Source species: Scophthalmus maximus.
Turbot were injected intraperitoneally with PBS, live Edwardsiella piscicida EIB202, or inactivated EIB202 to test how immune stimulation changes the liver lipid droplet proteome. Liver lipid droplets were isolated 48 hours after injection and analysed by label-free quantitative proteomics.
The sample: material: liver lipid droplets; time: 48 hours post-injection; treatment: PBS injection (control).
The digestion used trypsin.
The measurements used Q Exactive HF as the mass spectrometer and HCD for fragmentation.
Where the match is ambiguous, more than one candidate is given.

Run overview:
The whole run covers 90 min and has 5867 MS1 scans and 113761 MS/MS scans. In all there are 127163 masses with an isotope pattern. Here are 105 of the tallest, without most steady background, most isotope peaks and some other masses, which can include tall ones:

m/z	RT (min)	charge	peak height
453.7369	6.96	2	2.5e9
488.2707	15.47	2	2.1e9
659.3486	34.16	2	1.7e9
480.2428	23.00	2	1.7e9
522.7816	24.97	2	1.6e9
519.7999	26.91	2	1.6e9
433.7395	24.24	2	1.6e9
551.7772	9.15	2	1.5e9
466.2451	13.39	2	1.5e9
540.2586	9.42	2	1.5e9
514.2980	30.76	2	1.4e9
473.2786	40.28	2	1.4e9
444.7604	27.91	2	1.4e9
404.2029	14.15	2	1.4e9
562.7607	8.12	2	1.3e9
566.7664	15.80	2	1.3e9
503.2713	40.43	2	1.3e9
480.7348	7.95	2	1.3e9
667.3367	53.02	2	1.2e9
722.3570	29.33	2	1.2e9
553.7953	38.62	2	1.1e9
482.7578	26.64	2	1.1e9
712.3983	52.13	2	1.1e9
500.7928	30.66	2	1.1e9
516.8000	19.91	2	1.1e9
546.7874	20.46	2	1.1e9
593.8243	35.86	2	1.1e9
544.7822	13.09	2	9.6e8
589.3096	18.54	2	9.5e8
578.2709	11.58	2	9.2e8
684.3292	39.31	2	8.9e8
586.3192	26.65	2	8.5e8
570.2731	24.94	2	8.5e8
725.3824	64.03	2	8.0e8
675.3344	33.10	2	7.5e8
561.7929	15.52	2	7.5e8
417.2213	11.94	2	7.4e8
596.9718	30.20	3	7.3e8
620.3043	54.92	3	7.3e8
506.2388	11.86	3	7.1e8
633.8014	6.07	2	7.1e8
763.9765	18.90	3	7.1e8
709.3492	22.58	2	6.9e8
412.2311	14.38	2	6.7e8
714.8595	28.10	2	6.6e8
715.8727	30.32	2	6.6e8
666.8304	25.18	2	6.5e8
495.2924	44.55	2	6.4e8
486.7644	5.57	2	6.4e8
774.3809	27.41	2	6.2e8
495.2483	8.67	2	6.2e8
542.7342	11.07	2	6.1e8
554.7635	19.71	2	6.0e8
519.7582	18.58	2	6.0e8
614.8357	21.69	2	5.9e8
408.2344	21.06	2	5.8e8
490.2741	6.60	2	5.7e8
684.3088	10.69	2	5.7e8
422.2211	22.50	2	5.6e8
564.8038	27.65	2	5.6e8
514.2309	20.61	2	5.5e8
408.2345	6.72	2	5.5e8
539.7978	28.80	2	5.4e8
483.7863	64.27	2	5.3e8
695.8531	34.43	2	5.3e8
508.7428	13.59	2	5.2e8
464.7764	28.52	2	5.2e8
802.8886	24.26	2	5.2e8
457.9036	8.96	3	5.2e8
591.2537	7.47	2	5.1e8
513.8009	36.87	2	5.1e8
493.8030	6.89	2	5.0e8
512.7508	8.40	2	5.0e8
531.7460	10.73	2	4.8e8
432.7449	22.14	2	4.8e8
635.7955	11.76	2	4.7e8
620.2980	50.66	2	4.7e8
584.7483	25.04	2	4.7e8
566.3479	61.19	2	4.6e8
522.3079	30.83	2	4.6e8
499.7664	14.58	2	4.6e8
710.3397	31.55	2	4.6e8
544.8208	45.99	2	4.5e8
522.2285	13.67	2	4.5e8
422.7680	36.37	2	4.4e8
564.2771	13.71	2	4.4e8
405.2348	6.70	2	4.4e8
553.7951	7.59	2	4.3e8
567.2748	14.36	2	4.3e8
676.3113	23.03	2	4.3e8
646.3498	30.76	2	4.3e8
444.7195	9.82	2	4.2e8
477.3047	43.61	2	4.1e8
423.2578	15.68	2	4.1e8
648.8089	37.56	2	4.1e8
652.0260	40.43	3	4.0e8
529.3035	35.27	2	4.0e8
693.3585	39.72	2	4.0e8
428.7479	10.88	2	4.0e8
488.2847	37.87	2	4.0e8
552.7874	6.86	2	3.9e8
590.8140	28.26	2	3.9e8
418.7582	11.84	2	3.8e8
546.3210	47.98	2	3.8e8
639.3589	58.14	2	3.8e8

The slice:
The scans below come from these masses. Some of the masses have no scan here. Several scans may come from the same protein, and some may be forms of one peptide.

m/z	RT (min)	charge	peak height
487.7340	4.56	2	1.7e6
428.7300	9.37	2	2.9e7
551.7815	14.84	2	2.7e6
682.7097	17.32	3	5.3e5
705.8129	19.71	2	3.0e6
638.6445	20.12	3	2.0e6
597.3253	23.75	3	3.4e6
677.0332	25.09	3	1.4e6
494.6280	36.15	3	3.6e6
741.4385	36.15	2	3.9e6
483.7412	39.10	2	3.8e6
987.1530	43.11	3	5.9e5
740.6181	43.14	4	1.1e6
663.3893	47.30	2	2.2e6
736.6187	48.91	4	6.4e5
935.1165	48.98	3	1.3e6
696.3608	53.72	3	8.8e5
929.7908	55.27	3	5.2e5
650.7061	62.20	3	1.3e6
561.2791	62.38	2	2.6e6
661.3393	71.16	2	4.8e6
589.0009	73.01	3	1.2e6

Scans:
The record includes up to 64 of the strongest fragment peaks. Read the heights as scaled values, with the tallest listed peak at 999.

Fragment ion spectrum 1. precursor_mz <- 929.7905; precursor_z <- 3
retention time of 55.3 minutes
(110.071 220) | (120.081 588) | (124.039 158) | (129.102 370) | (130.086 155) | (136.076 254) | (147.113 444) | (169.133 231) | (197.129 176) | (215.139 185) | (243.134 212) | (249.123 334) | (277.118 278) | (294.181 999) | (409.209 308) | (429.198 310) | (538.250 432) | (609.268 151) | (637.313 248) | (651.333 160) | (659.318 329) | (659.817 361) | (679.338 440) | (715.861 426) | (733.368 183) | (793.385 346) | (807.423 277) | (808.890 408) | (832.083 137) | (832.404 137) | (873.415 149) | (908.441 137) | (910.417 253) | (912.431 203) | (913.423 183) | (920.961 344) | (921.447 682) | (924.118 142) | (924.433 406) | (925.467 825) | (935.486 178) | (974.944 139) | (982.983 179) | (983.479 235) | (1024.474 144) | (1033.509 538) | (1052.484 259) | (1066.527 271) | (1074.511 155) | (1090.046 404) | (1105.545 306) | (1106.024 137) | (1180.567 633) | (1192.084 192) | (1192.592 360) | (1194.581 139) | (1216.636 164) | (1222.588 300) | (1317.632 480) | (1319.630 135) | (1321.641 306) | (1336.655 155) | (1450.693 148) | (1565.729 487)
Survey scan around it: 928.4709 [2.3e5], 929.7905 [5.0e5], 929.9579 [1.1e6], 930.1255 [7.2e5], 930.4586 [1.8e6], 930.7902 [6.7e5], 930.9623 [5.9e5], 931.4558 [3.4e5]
Peak identities:
y1 147.113
y12 1336.655
y17 2+ 925.467
y18 2+ 982.983
y19 2+ 1033.509
y20 2+ 1090.046
y22 2+ 1192.084
b2 277.118
b5 609.268
y1-H2O 129.102
y1-NH3 130.086
y11-NH3 1222.588
y12-NH3 1319.630
a2 249.123
p-NH3 3+ 924.118
immonium H 110.071
immonium F 120.081
y18 2+ isotope 983.479
y22 2+ isotope 1192.592
Possible sequences:
1. FEQGFITDPVVMSPHHTVGDVFEAK	fairly high
Looks chimeric with: LEADLHNMQGLVEDFK/2 at m/z 929.95, with b2 243.134, y2 294.181, y3 409.209, b4 429.198, y4 538.250, b6 679.338, b7 793.385, y7 807.423, y8 935.486, b9 1052.484, y9 1066.527, y10 1180.567, y11 1317.632, b13 1450.693, b14 1565.729

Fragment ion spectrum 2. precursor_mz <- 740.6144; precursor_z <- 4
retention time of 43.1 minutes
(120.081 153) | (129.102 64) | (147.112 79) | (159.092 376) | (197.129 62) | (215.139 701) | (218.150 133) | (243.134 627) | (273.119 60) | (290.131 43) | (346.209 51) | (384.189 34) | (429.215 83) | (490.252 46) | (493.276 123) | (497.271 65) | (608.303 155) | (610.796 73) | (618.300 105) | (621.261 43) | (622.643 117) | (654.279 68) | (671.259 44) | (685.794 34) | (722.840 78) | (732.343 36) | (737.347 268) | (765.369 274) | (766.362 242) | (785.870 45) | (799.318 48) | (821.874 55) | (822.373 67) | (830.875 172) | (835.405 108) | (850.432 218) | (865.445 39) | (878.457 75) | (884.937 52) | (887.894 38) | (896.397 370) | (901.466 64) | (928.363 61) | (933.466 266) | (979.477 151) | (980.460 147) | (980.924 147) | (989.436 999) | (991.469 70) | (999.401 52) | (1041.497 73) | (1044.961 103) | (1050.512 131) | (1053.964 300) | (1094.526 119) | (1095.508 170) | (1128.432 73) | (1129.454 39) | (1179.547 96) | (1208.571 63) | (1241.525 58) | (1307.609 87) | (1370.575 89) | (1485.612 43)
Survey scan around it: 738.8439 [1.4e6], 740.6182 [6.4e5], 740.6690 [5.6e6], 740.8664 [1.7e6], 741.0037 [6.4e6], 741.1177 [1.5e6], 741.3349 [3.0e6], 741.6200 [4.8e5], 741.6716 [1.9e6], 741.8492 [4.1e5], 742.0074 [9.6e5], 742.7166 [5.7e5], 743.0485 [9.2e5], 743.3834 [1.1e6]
Peak identities:
y1 147.112
y2 218.150
y14 2+ 785.870
y15 2+ 835.405
y16 2+ 884.937
y17 2+ 933.466
y17 3+ 622.643
y19 2+ 1041.497
b5 618.300
b6 765.369
b7 878.457
b8 2+ 490.252
b9 1094.526
y1-H2O 129.102
y17-CH4SO 2+ 901.466
immonium F 120.081
Possible sequences:
1. RFEQGFITDPVVM(+15.99)SPHHTVGDVFEAK	fairly high
Looks chimeric with: IEWMESHQEAELEDFQAK/3 at m/z 740.67, with b2 243.134, y3 346.209, b3 429.215, y4 493.276, y5 608.303, y6 737.347, y7 850.432, y8 979.477, y9 1050.512, y10 1179.547, b10 1241.525, y11 1307.609, b11 1370.575

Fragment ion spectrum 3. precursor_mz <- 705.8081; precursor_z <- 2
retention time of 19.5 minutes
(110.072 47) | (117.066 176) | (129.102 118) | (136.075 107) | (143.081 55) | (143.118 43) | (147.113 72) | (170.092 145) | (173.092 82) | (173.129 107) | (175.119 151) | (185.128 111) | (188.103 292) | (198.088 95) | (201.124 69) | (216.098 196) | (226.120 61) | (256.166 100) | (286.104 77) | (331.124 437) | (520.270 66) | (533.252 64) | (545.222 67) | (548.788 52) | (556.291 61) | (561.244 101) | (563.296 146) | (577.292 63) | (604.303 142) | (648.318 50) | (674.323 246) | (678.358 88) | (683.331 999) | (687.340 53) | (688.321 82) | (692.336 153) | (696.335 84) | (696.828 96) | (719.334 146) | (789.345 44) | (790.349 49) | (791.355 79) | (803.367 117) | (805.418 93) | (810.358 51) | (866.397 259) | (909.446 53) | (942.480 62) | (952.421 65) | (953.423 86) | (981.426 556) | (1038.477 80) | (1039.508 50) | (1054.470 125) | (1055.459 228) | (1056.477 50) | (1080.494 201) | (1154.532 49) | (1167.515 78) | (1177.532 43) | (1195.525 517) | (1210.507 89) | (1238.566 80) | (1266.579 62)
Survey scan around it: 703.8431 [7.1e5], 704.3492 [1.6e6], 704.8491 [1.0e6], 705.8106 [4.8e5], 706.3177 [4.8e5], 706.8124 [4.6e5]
Peak identities:
y1 175.119
y5 604.303
y6 719.334
y7 866.397
y8 981.426
y9 1080.494
y10 1195.525
y11 1266.579
b2 216.098
b3 331.124
b5 545.222
b2-H2O 198.088
a1 117.066
a2 188.103
Possible sequences:
1. (+57.02)-SADVDFDNSVER	medium

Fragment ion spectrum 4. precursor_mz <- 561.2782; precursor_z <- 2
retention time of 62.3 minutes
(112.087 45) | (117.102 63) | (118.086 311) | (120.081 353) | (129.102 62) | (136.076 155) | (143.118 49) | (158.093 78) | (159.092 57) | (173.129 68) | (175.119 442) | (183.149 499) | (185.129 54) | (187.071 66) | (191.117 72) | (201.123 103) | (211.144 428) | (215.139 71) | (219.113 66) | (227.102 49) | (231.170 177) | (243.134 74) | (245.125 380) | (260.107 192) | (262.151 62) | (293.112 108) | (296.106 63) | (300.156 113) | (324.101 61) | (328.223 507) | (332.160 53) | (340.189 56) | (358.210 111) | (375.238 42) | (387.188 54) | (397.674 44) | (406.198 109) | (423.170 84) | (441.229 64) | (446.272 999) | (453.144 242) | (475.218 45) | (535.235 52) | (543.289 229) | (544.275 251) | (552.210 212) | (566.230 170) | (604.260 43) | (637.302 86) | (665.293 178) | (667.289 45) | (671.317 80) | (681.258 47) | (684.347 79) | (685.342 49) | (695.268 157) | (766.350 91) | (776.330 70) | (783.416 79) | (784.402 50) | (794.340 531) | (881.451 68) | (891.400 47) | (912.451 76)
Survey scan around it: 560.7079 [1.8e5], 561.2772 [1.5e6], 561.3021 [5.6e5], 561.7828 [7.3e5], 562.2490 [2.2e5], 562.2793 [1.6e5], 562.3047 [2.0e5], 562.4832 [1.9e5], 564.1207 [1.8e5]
Peak identities:
y1 118.086
y2 231.170
y3 328.223
b2 260.107
b3 423.170
b4 552.210
b5 665.293
b6 794.340
b7 891.400
b6-H2O 776.330
a5 637.302
int LEP 340.189
int YEL 406.198
int C(+57.02)YE 453.144
int C(+57.02)YEL 566.230
immonium Y 136.076
Possible sequences:
1. VC(+57.02)YELEPLV	high

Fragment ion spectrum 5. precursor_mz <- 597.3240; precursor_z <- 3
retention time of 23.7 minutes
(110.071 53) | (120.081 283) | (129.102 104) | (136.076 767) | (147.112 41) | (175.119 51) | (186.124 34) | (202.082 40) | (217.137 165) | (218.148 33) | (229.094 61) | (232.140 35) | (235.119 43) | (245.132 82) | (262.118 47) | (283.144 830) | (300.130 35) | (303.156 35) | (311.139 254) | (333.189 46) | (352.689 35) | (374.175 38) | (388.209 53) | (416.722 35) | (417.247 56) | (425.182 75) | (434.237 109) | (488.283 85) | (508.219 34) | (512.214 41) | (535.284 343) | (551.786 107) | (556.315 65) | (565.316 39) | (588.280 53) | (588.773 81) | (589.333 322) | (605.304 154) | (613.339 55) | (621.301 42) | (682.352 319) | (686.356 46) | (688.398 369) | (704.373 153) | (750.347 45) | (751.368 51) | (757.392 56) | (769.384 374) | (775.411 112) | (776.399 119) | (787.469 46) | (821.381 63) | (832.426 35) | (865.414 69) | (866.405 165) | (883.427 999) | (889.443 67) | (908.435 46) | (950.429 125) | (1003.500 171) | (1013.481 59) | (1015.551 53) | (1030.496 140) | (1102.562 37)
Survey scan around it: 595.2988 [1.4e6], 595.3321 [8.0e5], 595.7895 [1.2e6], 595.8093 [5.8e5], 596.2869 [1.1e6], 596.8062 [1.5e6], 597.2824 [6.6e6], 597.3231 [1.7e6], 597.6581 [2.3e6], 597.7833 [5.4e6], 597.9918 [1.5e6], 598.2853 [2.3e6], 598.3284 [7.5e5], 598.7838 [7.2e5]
Peak identities:
y1 147.112
y2 218.148
y4 417.247
y5 488.283
y6 589.333
y7 688.398
y8 787.469
y11 1015.551
b2 235.119
b5 605.304
b5 2+ 303.156
b6 704.373
b6 2+ 352.689
b7 775.411
b7 2+ 388.209
b8 832.426
b8 2+ 416.722
b9 889.443
b10 1003.500
b11 1102.562
b11 2+ 551.786
y1-H2O 129.102
y12-NH3 2+ 535.284
b5-NH3 588.280
b6-H2O 686.356
b7-H2O 757.392
int GGN 229.094
int AGGN 300.130
immonium H 110.071
Possible sequences:
1. HPELQVAGGNVVTAAQAK	high
Looks chimeric with: YFNSFTTTGR/2 at m/z 597.28, with y1 175.119, y2 232.140, b2 311.139, y3 333.189, b3 425.182, y4 434.237, b4 512.214, y6 682.352, y7 769.384, y8 883.427, y9 1030.496

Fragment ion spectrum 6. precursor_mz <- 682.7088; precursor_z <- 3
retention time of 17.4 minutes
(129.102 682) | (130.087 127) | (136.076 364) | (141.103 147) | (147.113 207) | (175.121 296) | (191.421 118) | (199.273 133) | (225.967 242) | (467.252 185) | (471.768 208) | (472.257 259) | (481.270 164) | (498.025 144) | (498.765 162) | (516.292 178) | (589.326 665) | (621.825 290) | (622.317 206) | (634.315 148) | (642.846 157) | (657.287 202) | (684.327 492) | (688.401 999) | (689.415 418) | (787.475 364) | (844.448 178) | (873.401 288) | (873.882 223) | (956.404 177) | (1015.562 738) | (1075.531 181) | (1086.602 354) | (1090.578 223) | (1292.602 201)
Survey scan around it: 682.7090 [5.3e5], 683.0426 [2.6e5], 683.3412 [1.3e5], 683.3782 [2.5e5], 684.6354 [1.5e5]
Compared with scan 5, the neutral mass is about 256.15 Da heavier. The peaks in common include scan 5's y1, y6, y7, y8 and y11. Shifted by that mass, divided by the ion's charge: scan 5's b7 2+ to 516.292 (b9 2+ here).
Peak identities:
y1 147.113
y6 589.326
y7 688.401
y8 787.475
y11 1015.562
y12 1086.602
b9 2+ 516.292
y1-H2O 129.102
y1-NH3 130.087
b7-NH3 844.448
b8-H2O 2+ 471.768
b8-NH3 2+ 472.257
b12-NH3 2+ 621.825
Possible sequences:
1. QKHPELQVAGGNVVTAAQAK	fairly high

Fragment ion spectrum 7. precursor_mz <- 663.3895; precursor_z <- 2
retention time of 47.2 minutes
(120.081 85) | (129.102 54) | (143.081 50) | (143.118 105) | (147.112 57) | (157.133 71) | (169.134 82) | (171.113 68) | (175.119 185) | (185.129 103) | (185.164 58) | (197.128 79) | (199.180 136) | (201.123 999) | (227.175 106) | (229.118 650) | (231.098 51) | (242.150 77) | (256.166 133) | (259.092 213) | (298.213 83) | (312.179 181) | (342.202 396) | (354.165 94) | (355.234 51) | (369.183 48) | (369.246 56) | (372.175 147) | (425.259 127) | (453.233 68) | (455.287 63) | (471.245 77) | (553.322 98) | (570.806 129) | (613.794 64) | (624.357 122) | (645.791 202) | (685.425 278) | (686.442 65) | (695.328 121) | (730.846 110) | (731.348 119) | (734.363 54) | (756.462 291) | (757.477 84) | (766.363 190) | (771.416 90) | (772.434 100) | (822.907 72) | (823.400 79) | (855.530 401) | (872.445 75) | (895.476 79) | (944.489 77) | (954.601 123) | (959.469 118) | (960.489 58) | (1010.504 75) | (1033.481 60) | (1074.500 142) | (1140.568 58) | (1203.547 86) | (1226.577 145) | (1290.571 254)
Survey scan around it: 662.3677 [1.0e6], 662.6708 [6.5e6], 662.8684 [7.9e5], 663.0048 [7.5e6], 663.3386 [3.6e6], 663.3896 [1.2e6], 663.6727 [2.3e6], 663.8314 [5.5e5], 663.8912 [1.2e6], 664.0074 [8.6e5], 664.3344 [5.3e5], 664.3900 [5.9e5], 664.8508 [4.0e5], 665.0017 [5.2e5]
Peak identities:
y1 147.112
y7 685.425
y8 756.462
y9 855.530
y10 954.601
b2 259.092
b3 372.175
b4 471.245
y1-H2O 129.102
b3-H2O 354.165
b4-H2O 453.233
a2 231.098
Possible sequences:
1. EELVVAPAGVTLK	high
Looks chimeric with: DILLAAVSEDSTM(+15.99)AQIHR/3 at m/z 662.67, with y1 175.119, b2 229.118, y2 312.179, b3 342.202, y3 425.259, b4 455.287, y4 553.322, y5 624.357, y7 872.445, y8 959.469, y9 1074.500, y10 1203.547, y11 1290.571

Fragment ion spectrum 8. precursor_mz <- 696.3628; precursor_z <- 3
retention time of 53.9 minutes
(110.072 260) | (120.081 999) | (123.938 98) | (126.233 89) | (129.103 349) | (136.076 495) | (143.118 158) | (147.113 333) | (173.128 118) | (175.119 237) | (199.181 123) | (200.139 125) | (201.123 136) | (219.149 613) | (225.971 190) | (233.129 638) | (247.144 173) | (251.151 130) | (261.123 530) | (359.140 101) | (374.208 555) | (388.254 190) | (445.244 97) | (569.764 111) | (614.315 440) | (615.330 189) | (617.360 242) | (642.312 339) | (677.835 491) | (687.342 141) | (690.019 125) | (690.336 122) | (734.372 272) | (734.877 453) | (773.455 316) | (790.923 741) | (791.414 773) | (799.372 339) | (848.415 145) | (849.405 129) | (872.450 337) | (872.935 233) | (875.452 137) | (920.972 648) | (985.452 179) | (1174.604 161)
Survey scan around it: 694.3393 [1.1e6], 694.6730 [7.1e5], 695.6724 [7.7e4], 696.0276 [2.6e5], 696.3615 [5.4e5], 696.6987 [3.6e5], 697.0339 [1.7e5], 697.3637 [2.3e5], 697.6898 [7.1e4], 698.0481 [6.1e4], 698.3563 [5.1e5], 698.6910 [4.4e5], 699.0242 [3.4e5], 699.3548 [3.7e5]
Peak identities:
y1 147.113
y4 388.254
y9 985.452
y12 2+ 642.312
y13 2+ 677.835
y14 2+ 734.372
y16 2+ 872.450
y17 2+ 920.972
b2 247.144
y1-H2O 129.103
y2-H2O 200.139
y2-NH3 201.123
y6-NH3 614.315
a2 219.149
int PY-CO 233.129
int PY 261.123
int PYL 374.208
immonium H 110.072
immonium F 120.081
immonium Y 136.076
y14 2+ isotope 734.877
Possible sequences:
1. FVPYLIAGIQHGC(+57.02)QDIGAK	high

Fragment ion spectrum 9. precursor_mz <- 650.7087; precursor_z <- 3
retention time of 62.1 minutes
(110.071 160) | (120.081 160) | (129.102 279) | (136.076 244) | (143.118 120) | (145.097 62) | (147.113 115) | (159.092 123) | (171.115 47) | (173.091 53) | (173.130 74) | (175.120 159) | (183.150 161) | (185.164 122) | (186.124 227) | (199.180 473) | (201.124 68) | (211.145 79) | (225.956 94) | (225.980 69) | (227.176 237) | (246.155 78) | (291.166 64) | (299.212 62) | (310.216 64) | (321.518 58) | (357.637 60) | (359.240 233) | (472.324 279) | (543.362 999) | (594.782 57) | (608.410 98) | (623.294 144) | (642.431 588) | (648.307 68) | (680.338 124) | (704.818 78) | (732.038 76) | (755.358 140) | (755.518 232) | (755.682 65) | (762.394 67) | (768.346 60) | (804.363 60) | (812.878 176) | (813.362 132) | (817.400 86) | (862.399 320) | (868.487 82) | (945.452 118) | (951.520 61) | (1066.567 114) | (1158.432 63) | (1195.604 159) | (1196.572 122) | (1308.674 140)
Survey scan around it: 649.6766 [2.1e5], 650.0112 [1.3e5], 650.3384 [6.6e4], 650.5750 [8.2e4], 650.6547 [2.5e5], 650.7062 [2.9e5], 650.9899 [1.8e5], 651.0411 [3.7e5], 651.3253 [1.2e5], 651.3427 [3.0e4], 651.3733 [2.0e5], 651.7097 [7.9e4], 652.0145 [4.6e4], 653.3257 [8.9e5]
Peak identities:
y1 175.120
y2 246.155
y3 359.240
y4 472.324
y5 543.362
y6 642.431
y7 755.518
b2 186.124
b3 299.212
b6 608.410
b9 951.520
b10 1066.567
b11 1195.604
b12 1308.674
int VA-CO 143.118
int VA 171.115
int LP-CO 183.150
int LP 211.145
Possible sequences:
1. GKLPIVNDNDELVAIIAR	high
Looks chimeric with: IIVDTYGGWGAHGGGAFSGK/3 at m/z 650.65, with y1 147.113, b2 227.176, y3 291.166, y8 680.338, y9 817.400, y11 945.452

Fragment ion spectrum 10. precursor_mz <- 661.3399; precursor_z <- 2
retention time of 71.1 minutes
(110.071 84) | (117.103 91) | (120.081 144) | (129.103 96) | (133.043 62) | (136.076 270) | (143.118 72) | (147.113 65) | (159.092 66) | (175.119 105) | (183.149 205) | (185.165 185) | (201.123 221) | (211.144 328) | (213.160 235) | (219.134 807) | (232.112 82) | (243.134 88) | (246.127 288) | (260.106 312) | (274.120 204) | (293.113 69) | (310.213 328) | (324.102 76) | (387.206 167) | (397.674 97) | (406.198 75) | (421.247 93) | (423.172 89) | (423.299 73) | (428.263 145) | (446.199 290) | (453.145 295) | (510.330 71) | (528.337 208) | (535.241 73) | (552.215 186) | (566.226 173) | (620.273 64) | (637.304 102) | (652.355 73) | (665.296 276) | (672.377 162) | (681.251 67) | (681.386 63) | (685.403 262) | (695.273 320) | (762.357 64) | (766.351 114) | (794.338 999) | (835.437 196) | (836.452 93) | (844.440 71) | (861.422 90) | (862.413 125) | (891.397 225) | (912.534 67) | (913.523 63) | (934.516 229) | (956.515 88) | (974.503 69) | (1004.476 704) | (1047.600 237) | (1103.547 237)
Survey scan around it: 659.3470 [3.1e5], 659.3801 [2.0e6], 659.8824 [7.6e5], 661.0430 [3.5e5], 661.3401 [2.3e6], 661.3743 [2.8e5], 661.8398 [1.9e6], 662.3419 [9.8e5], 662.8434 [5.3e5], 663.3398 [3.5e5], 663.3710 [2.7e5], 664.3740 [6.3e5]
Compared with scan 4, this peptide measures about 200.12 Da heavier. The peaks in common include that scan's b2, b3, b4, b5, b6 and b7. Shifted by that mass: scan 4's y3 to 528.337 (y5 here).
Peak identities:
y2 219.134
y5 528.337
b2 260.106
b3 423.172
b4 552.215
b5 665.296
b6 794.338
b7 891.397
b8 1004.476
b9 1103.547
y2-H2O 201.123
y5-H2O 510.330
a2 232.112
a5 637.304
int PL-CO 183.149
int LV-CO 185.165
int PL 211.144
int LV 213.160
int EL 243.134
int YE 293.113
int PLV 310.213
int C(+57.02)Y 324.102
int YEL 406.198
int PLVL 423.299
int C(+57.02)YE 453.145
int YELE 535.241
int C(+57.02)YEL 566.226
immonium C(cam) 133.043
immonium Y 136.076
Possible sequences:
1. VC(+57.02)YELEPLVLS	high

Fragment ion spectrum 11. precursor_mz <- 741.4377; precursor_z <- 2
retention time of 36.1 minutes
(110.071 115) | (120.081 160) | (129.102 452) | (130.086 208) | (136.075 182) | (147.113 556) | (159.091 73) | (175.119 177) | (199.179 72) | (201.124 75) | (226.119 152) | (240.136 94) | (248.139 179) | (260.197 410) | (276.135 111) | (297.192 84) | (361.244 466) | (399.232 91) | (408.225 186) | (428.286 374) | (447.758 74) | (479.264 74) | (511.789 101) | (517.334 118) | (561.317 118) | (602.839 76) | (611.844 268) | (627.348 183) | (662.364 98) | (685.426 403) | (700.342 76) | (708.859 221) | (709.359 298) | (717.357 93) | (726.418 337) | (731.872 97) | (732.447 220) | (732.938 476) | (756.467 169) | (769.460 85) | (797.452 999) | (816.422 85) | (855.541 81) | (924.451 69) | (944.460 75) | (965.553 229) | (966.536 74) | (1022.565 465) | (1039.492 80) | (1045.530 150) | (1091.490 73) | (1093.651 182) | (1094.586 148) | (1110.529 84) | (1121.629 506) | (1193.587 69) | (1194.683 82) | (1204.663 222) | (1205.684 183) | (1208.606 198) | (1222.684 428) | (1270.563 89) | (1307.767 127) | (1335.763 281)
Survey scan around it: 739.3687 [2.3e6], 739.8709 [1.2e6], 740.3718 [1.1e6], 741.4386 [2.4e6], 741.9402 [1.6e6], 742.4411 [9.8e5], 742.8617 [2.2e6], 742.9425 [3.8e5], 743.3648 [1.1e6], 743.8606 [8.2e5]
Compared with scan 7, this peptide measures about 156.10 Da heavier. Shared peaks include that scan's y1, y7, y8 and y9. Moved by the same mass: scan 7's b4 to 627.348 (b5 here).
Peak identities:
y1 147.113
y2 260.197
y3 361.244
y5 517.334
y7 685.426
y8 756.467
y9 855.541
b5 627.348
b6 726.418
b7 797.452
b7 2+ 399.232
b8 2+ 447.758
b9 965.553
b10 1022.565
b10 2+ 511.789
b11 1121.629
b11 2+ 561.317
b12 1222.684
b12 2+ 611.844
b13 1335.763
y1-H2O 129.102
y1-NH3 130.086
y13-H2O 1307.767
b12-H2O 1204.663
b12-H2O 2+ 602.839
a7 769.460
a12 1194.683
p-NH3 2+ 732.938
int VT 201.124
int PAG 226.119
int APA 240.136
Possible sequences:
1. REELVVAPAGVTLK	high

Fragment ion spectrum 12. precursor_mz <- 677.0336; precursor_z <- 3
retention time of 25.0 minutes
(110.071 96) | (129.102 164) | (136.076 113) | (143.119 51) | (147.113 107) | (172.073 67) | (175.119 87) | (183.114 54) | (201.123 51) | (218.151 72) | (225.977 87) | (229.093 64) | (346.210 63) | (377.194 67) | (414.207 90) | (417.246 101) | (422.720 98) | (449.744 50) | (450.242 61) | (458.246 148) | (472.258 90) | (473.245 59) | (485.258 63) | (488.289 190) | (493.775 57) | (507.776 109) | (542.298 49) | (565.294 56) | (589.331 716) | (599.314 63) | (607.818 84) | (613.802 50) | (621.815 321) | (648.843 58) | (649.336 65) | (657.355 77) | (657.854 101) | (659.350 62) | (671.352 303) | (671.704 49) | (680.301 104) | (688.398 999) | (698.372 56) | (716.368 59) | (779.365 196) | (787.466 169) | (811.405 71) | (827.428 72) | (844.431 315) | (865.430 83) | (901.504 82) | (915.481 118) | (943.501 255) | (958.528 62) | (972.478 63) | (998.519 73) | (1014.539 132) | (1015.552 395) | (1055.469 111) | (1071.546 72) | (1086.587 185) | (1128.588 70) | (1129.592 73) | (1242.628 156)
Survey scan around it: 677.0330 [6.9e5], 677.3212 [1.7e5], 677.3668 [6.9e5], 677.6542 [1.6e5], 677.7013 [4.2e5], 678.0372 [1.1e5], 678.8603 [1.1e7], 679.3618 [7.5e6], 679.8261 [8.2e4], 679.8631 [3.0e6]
Compared with scan 6, this peptide measures about 17.03 Da lighter. The peaks in common include scan 6's y1, y6, y7, y8, y11 and y12. Shifted by that mass, divided by the ion's charge: scan 6's b9 2+ to 507.776.
Peak identities:
y1 147.113
y2 218.151
y3 346.210
y4 417.246
y5 488.289
y6 589.331
y7 688.398
y8 787.466
y9 901.504
y10 958.528
y11 1015.552
y12 1086.587
y14 2+ 657.355
b3 377.194
b6 716.368
b7 844.431
b7 2+ 422.720
b8 943.501
b8 2+ 472.258
b9 1014.539
b9 2+ 507.776
b10 1071.546
b11 1128.588
b12 1242.628
b12 2+ 621.815
b13 2+ 671.352
y1-H2O 129.102
y2-NH3 201.123
y11-NH3 998.519
y14-NH3 2+ 648.843
b6-H2O 698.372
b7-NH3 2+ 414.207
int GN 172.073
int GGN 229.093
immonium H 110.071
y14 2+ isotope 657.854
b11 isotope 1129.592
Possible sequences:
1. (-17.03)-QKHPELQVAGGNVVTAAQAK	high

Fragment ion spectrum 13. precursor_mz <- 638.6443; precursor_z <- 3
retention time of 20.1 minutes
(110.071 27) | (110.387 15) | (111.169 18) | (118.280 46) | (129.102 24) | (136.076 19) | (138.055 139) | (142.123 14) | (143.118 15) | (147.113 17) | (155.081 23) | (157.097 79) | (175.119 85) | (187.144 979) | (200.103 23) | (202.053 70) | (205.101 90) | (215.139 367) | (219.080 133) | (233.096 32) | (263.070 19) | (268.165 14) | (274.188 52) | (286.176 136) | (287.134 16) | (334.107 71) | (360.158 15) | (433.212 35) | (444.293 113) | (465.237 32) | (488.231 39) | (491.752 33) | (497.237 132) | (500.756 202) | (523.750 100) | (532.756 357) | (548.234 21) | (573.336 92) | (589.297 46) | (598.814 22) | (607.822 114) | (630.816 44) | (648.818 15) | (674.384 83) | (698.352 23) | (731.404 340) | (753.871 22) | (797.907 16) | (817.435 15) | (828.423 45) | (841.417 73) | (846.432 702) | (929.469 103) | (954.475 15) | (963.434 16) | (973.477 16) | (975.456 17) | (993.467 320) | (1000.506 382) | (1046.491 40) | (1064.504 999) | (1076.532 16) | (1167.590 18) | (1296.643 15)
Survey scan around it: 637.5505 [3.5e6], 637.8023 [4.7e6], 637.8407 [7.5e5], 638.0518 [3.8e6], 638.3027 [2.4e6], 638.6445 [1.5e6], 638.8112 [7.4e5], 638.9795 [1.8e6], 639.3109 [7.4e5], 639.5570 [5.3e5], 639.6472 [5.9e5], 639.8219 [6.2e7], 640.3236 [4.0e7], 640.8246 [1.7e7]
Peak identities:
y1 147.113
y7 817.435
y8 954.475
y11 1167.590
y12 1296.643
y12 2+ 648.818
y13 2+ 698.352
y15 2+ 797.907
y16 2+ 841.417
b2 233.096
y1-H2O 129.102
y14-NH3 2+ 753.871
a2 205.101
immonium H 110.071
Possible sequences:
1. TMSAQVEGGVHGLHSFEK	fairly high

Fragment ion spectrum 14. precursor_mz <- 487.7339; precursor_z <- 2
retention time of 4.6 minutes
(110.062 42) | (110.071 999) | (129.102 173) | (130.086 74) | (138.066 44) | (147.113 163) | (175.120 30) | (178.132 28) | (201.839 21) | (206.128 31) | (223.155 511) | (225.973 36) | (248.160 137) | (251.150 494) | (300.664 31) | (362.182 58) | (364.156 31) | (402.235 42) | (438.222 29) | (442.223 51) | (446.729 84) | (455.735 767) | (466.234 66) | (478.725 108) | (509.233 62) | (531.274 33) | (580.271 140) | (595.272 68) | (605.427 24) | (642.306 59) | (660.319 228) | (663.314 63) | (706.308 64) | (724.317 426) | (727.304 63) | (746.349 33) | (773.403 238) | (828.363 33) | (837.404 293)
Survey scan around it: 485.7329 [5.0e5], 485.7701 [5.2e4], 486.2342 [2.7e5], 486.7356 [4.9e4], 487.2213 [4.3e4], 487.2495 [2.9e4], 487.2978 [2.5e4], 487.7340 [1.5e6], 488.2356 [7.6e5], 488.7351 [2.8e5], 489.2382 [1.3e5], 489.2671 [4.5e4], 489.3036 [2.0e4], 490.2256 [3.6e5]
Peak identities:
y1 147.113
y2 248.160
y4 466.234
y5 595.272
y6 724.317
y7 837.404
b2 251.150
b4 509.233
b5 580.271
b6 727.304
b6 2+ 364.156
b7 828.363
y1-H2O 129.102
y1-NH3 130.086
y4-CH4SO 402.235
y5-CH4SO 531.274
y6-CH4SO 660.319
y6-H2O 706.308
y7-CH4SO 773.403
b3-H2O 362.182
a2 223.155
p-CH4SO 2+ 455.735
p-H2O 2+ 478.725
immonium H 110.071
Possible sequences:
1. HLEEAM(+15.99)TK	high

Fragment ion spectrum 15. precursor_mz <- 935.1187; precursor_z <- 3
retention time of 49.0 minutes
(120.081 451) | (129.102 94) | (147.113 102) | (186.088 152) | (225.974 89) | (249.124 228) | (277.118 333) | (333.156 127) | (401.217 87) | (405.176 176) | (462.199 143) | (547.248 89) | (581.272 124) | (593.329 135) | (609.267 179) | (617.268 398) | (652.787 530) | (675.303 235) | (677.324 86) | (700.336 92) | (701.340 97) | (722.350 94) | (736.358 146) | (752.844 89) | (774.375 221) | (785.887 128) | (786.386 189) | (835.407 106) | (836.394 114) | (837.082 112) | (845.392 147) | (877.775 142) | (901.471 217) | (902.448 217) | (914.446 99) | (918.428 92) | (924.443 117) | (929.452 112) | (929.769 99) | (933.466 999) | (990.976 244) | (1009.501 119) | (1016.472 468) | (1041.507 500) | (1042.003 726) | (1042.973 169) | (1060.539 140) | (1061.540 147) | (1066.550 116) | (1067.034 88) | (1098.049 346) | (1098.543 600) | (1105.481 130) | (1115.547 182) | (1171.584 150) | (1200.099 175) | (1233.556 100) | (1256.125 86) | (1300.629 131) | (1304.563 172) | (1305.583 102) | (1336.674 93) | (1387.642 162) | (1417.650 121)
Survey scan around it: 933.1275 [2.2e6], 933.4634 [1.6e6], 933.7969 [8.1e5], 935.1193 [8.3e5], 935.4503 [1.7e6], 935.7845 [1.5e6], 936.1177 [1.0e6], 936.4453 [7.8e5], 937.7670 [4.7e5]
Against scan 1, the neutral mass is about 15.98 Da heavier. Recurring here: that scan's b2, b5, y1 and y12. Moved by the same mass, divided by the ion's charge: scan 1's y17 2+ to 933.466, y18 2+ to 990.976, y19 2+ to 1041.507, y20 2+ to 1098.049, y22 2+ to 1200.099.
Peak identities:
y1 147.113
y5 593.329
y12 1336.674
y15 2+ 835.407
y17 2+ 933.466
y18 2+ 990.976
y19 2+ 1041.507
y20 2+ 1098.049
y21 2+ 1171.584
y22 2+ 1200.099
b2 277.118
b3 405.176
b4 462.199
b5 609.267
b6 722.350
y1-H2O 129.102
y17-CH4SO 2+ 901.471
y19-CH4SO 2+ 1009.501
a2 249.124
a5 581.272
p-NH3 3+ 929.452
int QGF 333.156
immonium F 120.081
y19 2+ isotope 1042.003
y20 2+ isotope 1098.543
Possible sequences:
1. FEQGFITDPVVM(+15.99)SPHHTVGDVFEAK	fairly high

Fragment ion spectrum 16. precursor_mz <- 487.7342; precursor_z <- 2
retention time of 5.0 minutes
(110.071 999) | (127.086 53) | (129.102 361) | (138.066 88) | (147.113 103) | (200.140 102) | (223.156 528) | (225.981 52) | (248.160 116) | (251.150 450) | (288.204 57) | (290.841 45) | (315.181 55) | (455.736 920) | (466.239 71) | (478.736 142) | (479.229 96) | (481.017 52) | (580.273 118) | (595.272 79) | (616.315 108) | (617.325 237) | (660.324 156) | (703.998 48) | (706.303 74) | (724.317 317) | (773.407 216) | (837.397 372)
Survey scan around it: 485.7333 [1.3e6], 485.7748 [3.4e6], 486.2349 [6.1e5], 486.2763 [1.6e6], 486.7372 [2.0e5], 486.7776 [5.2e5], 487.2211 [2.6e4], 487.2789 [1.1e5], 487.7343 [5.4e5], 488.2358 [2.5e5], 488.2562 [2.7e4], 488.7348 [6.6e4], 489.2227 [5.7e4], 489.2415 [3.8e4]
Same precursor as scan 14 and at about the same time. Shared peaks include that scan's b2, b5, y1, y2, y5, y6 and y7.
Peak identities:
y1 147.113
y2 248.160
y5 595.272
y6 724.317
y7 837.397
b2 251.150
b5 580.273
y1-H2O 129.102
y6-H2O 706.303
y7-CH4SO 773.407
a2 223.156
p-CH4SO 2+ 455.736
immonium H 110.071
Possible sequences:
1. HLEEAM(+15.99)TK	high

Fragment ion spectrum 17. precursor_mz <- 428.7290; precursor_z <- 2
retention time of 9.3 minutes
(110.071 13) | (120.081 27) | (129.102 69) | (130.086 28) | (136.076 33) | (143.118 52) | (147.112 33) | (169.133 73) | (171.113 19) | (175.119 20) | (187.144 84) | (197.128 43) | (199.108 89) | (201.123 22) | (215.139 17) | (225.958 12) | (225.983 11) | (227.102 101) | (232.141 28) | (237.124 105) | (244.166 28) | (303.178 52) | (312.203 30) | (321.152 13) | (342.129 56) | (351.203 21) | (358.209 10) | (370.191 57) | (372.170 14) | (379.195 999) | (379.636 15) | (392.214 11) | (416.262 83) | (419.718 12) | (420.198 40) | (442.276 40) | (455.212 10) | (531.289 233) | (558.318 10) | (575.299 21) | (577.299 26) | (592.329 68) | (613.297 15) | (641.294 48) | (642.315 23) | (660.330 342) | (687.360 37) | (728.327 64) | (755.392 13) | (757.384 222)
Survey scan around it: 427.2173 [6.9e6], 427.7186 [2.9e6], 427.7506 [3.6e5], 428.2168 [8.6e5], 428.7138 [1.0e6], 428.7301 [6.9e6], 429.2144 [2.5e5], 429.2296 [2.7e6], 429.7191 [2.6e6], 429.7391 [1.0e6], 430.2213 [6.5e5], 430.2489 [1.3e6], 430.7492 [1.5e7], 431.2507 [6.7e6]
Peak identities:
y1 175.119
y2 232.141
y3 303.178
y4 416.262
y5 531.289
y6 660.330
y7 757.384
y7 2+ 379.195
b2 197.128
y6-H2O 642.315
y7-H2O 2+ 370.191
a2 169.133
int PE-CO 199.108
int PE 227.102
int PED 342.129
int PEDL 455.212
Possible sequences:
1. VPEDLAGR	high

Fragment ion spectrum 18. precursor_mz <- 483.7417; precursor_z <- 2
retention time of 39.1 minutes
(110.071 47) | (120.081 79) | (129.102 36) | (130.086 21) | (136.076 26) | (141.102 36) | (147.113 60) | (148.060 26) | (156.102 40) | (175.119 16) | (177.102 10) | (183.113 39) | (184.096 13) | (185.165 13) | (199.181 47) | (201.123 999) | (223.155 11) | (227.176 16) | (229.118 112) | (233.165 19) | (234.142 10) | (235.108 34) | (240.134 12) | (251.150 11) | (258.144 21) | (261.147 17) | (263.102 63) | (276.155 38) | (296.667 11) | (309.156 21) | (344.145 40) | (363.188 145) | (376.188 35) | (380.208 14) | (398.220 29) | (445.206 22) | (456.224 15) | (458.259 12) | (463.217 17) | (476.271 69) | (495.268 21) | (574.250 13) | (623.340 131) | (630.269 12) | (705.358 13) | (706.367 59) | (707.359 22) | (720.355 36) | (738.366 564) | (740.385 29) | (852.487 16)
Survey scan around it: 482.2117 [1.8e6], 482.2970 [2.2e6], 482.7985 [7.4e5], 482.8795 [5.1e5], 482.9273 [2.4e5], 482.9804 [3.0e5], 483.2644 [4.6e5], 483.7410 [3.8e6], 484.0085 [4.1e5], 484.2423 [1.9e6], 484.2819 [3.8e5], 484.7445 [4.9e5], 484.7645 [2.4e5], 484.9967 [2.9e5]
Peak identities:
y1 147.113
y2 276.155
y3 363.188
y4 476.271
y5 623.340
y6 738.366
b2 229.118
b3 344.145
y1-H2O 129.102
y1-NH3 130.086
y2-H2O 258.144
y4-H2O 458.259
y6-H2O 720.355
a2 201.123
int DF-CO 235.108
int DF 263.102
int IDF 376.188
int DFLS 463.217
immonium F 120.081
Possible sequences:
1. DIDFLSEK	high

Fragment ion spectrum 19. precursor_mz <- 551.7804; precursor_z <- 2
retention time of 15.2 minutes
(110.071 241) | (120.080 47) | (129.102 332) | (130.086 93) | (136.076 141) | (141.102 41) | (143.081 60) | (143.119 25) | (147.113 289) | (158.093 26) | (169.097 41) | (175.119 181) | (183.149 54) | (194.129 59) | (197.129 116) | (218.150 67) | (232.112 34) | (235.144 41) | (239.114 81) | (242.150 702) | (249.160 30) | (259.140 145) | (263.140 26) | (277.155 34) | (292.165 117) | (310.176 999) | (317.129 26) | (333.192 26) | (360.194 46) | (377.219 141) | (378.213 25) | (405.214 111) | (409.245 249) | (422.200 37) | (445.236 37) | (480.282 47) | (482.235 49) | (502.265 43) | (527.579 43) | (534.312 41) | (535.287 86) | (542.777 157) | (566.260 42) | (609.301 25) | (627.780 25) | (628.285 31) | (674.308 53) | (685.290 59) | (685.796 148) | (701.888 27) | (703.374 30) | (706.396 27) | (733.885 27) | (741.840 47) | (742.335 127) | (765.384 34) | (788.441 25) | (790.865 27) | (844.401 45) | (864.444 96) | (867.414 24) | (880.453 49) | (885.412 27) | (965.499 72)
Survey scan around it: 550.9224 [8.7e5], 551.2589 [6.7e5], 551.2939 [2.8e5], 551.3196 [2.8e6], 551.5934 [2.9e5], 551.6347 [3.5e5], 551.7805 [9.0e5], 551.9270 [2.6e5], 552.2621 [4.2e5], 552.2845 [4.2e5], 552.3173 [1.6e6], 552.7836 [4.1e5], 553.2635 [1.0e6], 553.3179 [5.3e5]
Peak identities:
y1 147.113
y2 218.150
y7 765.384
y8 864.444
y9 965.499
b2 239.114
b6 609.301
b8 885.412
y1-H2O 129.102
y1-NH3 130.086
p-H2O 2+ 542.777
immonium H 110.071
immonium F 120.080
Possible sequences:
1. HTVGDVFEAK	high

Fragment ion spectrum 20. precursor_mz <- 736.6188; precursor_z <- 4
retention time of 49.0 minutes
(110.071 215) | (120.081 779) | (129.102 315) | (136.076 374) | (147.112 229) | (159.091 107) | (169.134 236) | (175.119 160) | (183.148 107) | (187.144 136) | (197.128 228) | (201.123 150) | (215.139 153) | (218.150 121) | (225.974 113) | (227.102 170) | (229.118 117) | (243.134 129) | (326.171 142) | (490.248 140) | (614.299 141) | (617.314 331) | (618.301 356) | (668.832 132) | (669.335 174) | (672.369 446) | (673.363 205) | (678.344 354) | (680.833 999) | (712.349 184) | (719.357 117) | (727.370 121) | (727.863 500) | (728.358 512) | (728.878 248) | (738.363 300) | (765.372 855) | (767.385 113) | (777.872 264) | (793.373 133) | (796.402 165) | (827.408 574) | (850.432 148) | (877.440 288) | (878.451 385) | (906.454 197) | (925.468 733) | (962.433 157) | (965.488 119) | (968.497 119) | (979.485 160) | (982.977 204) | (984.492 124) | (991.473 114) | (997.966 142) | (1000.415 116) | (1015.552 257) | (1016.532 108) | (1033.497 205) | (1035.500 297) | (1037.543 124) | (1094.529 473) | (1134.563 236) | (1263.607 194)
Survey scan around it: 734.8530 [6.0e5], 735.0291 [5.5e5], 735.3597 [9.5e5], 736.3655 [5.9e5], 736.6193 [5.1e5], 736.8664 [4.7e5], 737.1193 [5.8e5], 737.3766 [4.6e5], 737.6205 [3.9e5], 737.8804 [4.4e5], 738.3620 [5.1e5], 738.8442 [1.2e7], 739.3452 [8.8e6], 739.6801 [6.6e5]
Against scan 2, the neutral mass is about 15.98 Da lighter. Recurring here: that scan's b5, b6, b7, b8 2+, b9, y1 and y2. Shifted by that mass, divided by the ion's charge: scan 2's y14 2+ to 777.872, y15 2+ to 827.408, y17 2+ to 925.468, y17 3+ to 617.314, y19 2+ to 1033.497.
Peak identities:
y1 147.112
y2 218.150
y9 965.488
y12 2+ 668.832
y13 2+ 712.349
y14 2+ 777.872
y15 2+ 827.408
y17 2+ 925.468
y17 3+ 617.314
y18 2+ 982.977
y19 2+ 1033.497
b5 618.301
b6 765.372
b7 878.451
b8 979.485
b8 2+ 490.248
b9 1094.529
y1-H2O 129.102
y2-NH3 201.123
int PV-CO 169.134
int IT-CO 187.144
int PV 197.128
int IT 215.139
immonium H 110.071
immonium F 120.081
y12 2+ isotope 669.335
Possible sequences:
1. RFEQGFITDPVVMSPHHTVGDVFEAK	fairly high
Looks chimeric with: IPEVEIDPEGTFK/2 at m/z 737.38, with y6 678.344, y7 793.373, y8 906.454, y9 1035.500, y10 1134.563, y11 1263.607

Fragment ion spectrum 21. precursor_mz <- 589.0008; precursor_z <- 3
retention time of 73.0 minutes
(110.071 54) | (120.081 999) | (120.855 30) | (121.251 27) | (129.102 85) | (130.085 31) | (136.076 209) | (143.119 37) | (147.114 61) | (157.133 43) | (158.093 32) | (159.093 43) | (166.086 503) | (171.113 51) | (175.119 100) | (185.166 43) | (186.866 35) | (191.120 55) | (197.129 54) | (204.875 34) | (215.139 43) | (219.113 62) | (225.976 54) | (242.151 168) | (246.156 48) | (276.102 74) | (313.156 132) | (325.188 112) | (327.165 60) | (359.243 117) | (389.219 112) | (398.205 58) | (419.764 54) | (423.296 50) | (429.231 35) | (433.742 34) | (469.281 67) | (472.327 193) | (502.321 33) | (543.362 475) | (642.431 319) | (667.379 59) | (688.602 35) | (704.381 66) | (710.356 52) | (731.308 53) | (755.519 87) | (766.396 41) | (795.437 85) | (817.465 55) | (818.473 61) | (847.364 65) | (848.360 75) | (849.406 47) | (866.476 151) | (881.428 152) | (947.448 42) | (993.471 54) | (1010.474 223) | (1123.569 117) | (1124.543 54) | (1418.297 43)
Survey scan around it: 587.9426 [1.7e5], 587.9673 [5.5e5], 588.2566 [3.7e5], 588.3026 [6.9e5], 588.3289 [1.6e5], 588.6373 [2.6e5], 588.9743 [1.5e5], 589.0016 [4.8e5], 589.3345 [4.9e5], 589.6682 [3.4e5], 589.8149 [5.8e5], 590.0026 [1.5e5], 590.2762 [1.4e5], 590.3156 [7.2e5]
Relative to scan 9, this peptide measures about 185.12 Da lighter. Shared peaks include that scan's y1, y2, y3, y4, y5, y6 and y7. Shifted by that mass: scan 9's b6 to 423.296 (b4 here), b9 to 766.396 (b7 here), b10 to 881.428 (b8 here), b11 to 1010.474 (b9 here), b12 to 1123.569 (b10 here).
Peak identities:
y1 175.119
y2 246.156
y3 359.243
y4 472.327
y5 543.362
y6 642.431
y7 755.519
b4 423.296
b7 766.396
b8 881.428
b9 1010.474
b10 1123.569
y1-NH3 158.093
y15-H2O 2+ 817.465
b9-NH3 993.471
Possible sequences:
1. LPIVNDNDELVAIIAR	high

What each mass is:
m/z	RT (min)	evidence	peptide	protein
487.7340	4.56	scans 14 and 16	HLEEAM(+15.99)TK	impdh1b
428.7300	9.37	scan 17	VPEDLAGR	Soluble scavenger receptor cysteine-rich domain-containing protein SSC5D (A0A2U9CTD0)
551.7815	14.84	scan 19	HTVGDVFEAK	impdh1b
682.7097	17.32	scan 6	QKHPELQVAGGNVVTAAQAK	impdh1b
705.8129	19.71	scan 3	(+57.02)-SADVDFDNSVER (uncertain)	Soluble scavenger receptor cysteine-rich domain-containing protein SSC5D (A0A2U9CTD0), if the peptide is right
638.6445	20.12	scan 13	TMSAQVEGGVHGLHSFEK	impdh1b
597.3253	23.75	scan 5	HPELQVAGGNVVTAAQAK	impdh1b
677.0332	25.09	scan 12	(-17.03)-QKHPELQVAGGNVVTAAQAK	impdh1b
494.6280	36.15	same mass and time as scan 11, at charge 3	REELVVAPAGVTLK	impdh1b
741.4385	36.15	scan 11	REELVVAPAGVTLK	impdh1b
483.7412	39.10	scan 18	DIDFLSEK	impdh1b
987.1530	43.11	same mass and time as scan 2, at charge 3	RFEQGFITDPVVM(+15.99)SPHHTVGDVFEAK	impdh1b
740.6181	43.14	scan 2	RFEQGFITDPVVM(+15.99)SPHHTVGDVFEAK	impdh1b
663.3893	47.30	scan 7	EELVVAPAGVTLK	impdh1b
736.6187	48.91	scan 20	RFEQGFITDPVVMSPHHTVGDVFEAK	impdh1b
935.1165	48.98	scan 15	FEQGFITDPVVM(+15.99)SPHHTVGDVFEAK	impdh1b
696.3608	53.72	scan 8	FVPYLIAGIQHGC(+57.02)QDIGAK	impdh1b
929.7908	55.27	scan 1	FEQGFITDPVVMSPHHTVGDVFEAK	impdh1b
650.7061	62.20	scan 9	GKLPIVNDNDELVAIIAR	impdh1b
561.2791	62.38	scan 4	VC(+57.02)YELEPLV	Soluble scavenger receptor cysteine-rich domain-containing protein SSC5D (A0A2U9CTD0)
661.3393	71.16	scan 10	VC(+57.02)YELEPLVLS	Soluble scavenger receptor cysteine-rich domain-containing protein SSC5D (A0A2U9CTD0)
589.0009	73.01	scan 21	LPIVNDNDELVAIIAR	impdh1b

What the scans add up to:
- Scans 1, 2, 5, 6, 7, 8, 9, 11, 12, 13, 14, 15, 16, 18, 19, 20 and 21: 13 peptides of Inosine-5'-monophosphate dehydrogenase (impdh1b, A0A8D3ECP2). These scans cover residues 150-175, 203-210, 215-236, 248-265, 333-352, 497-515 and 535-552 of its 555 residues.
- Scans 4, 10 and 17: 3 peptides of Soluble scavenger receptor cysteine-rich domain-containing protein SSC5D (SMAX5B_008157, A0A2U9CTD0). These scans cover residues 1479-1497 of its 1497 residues. Scan 3 may belong here too.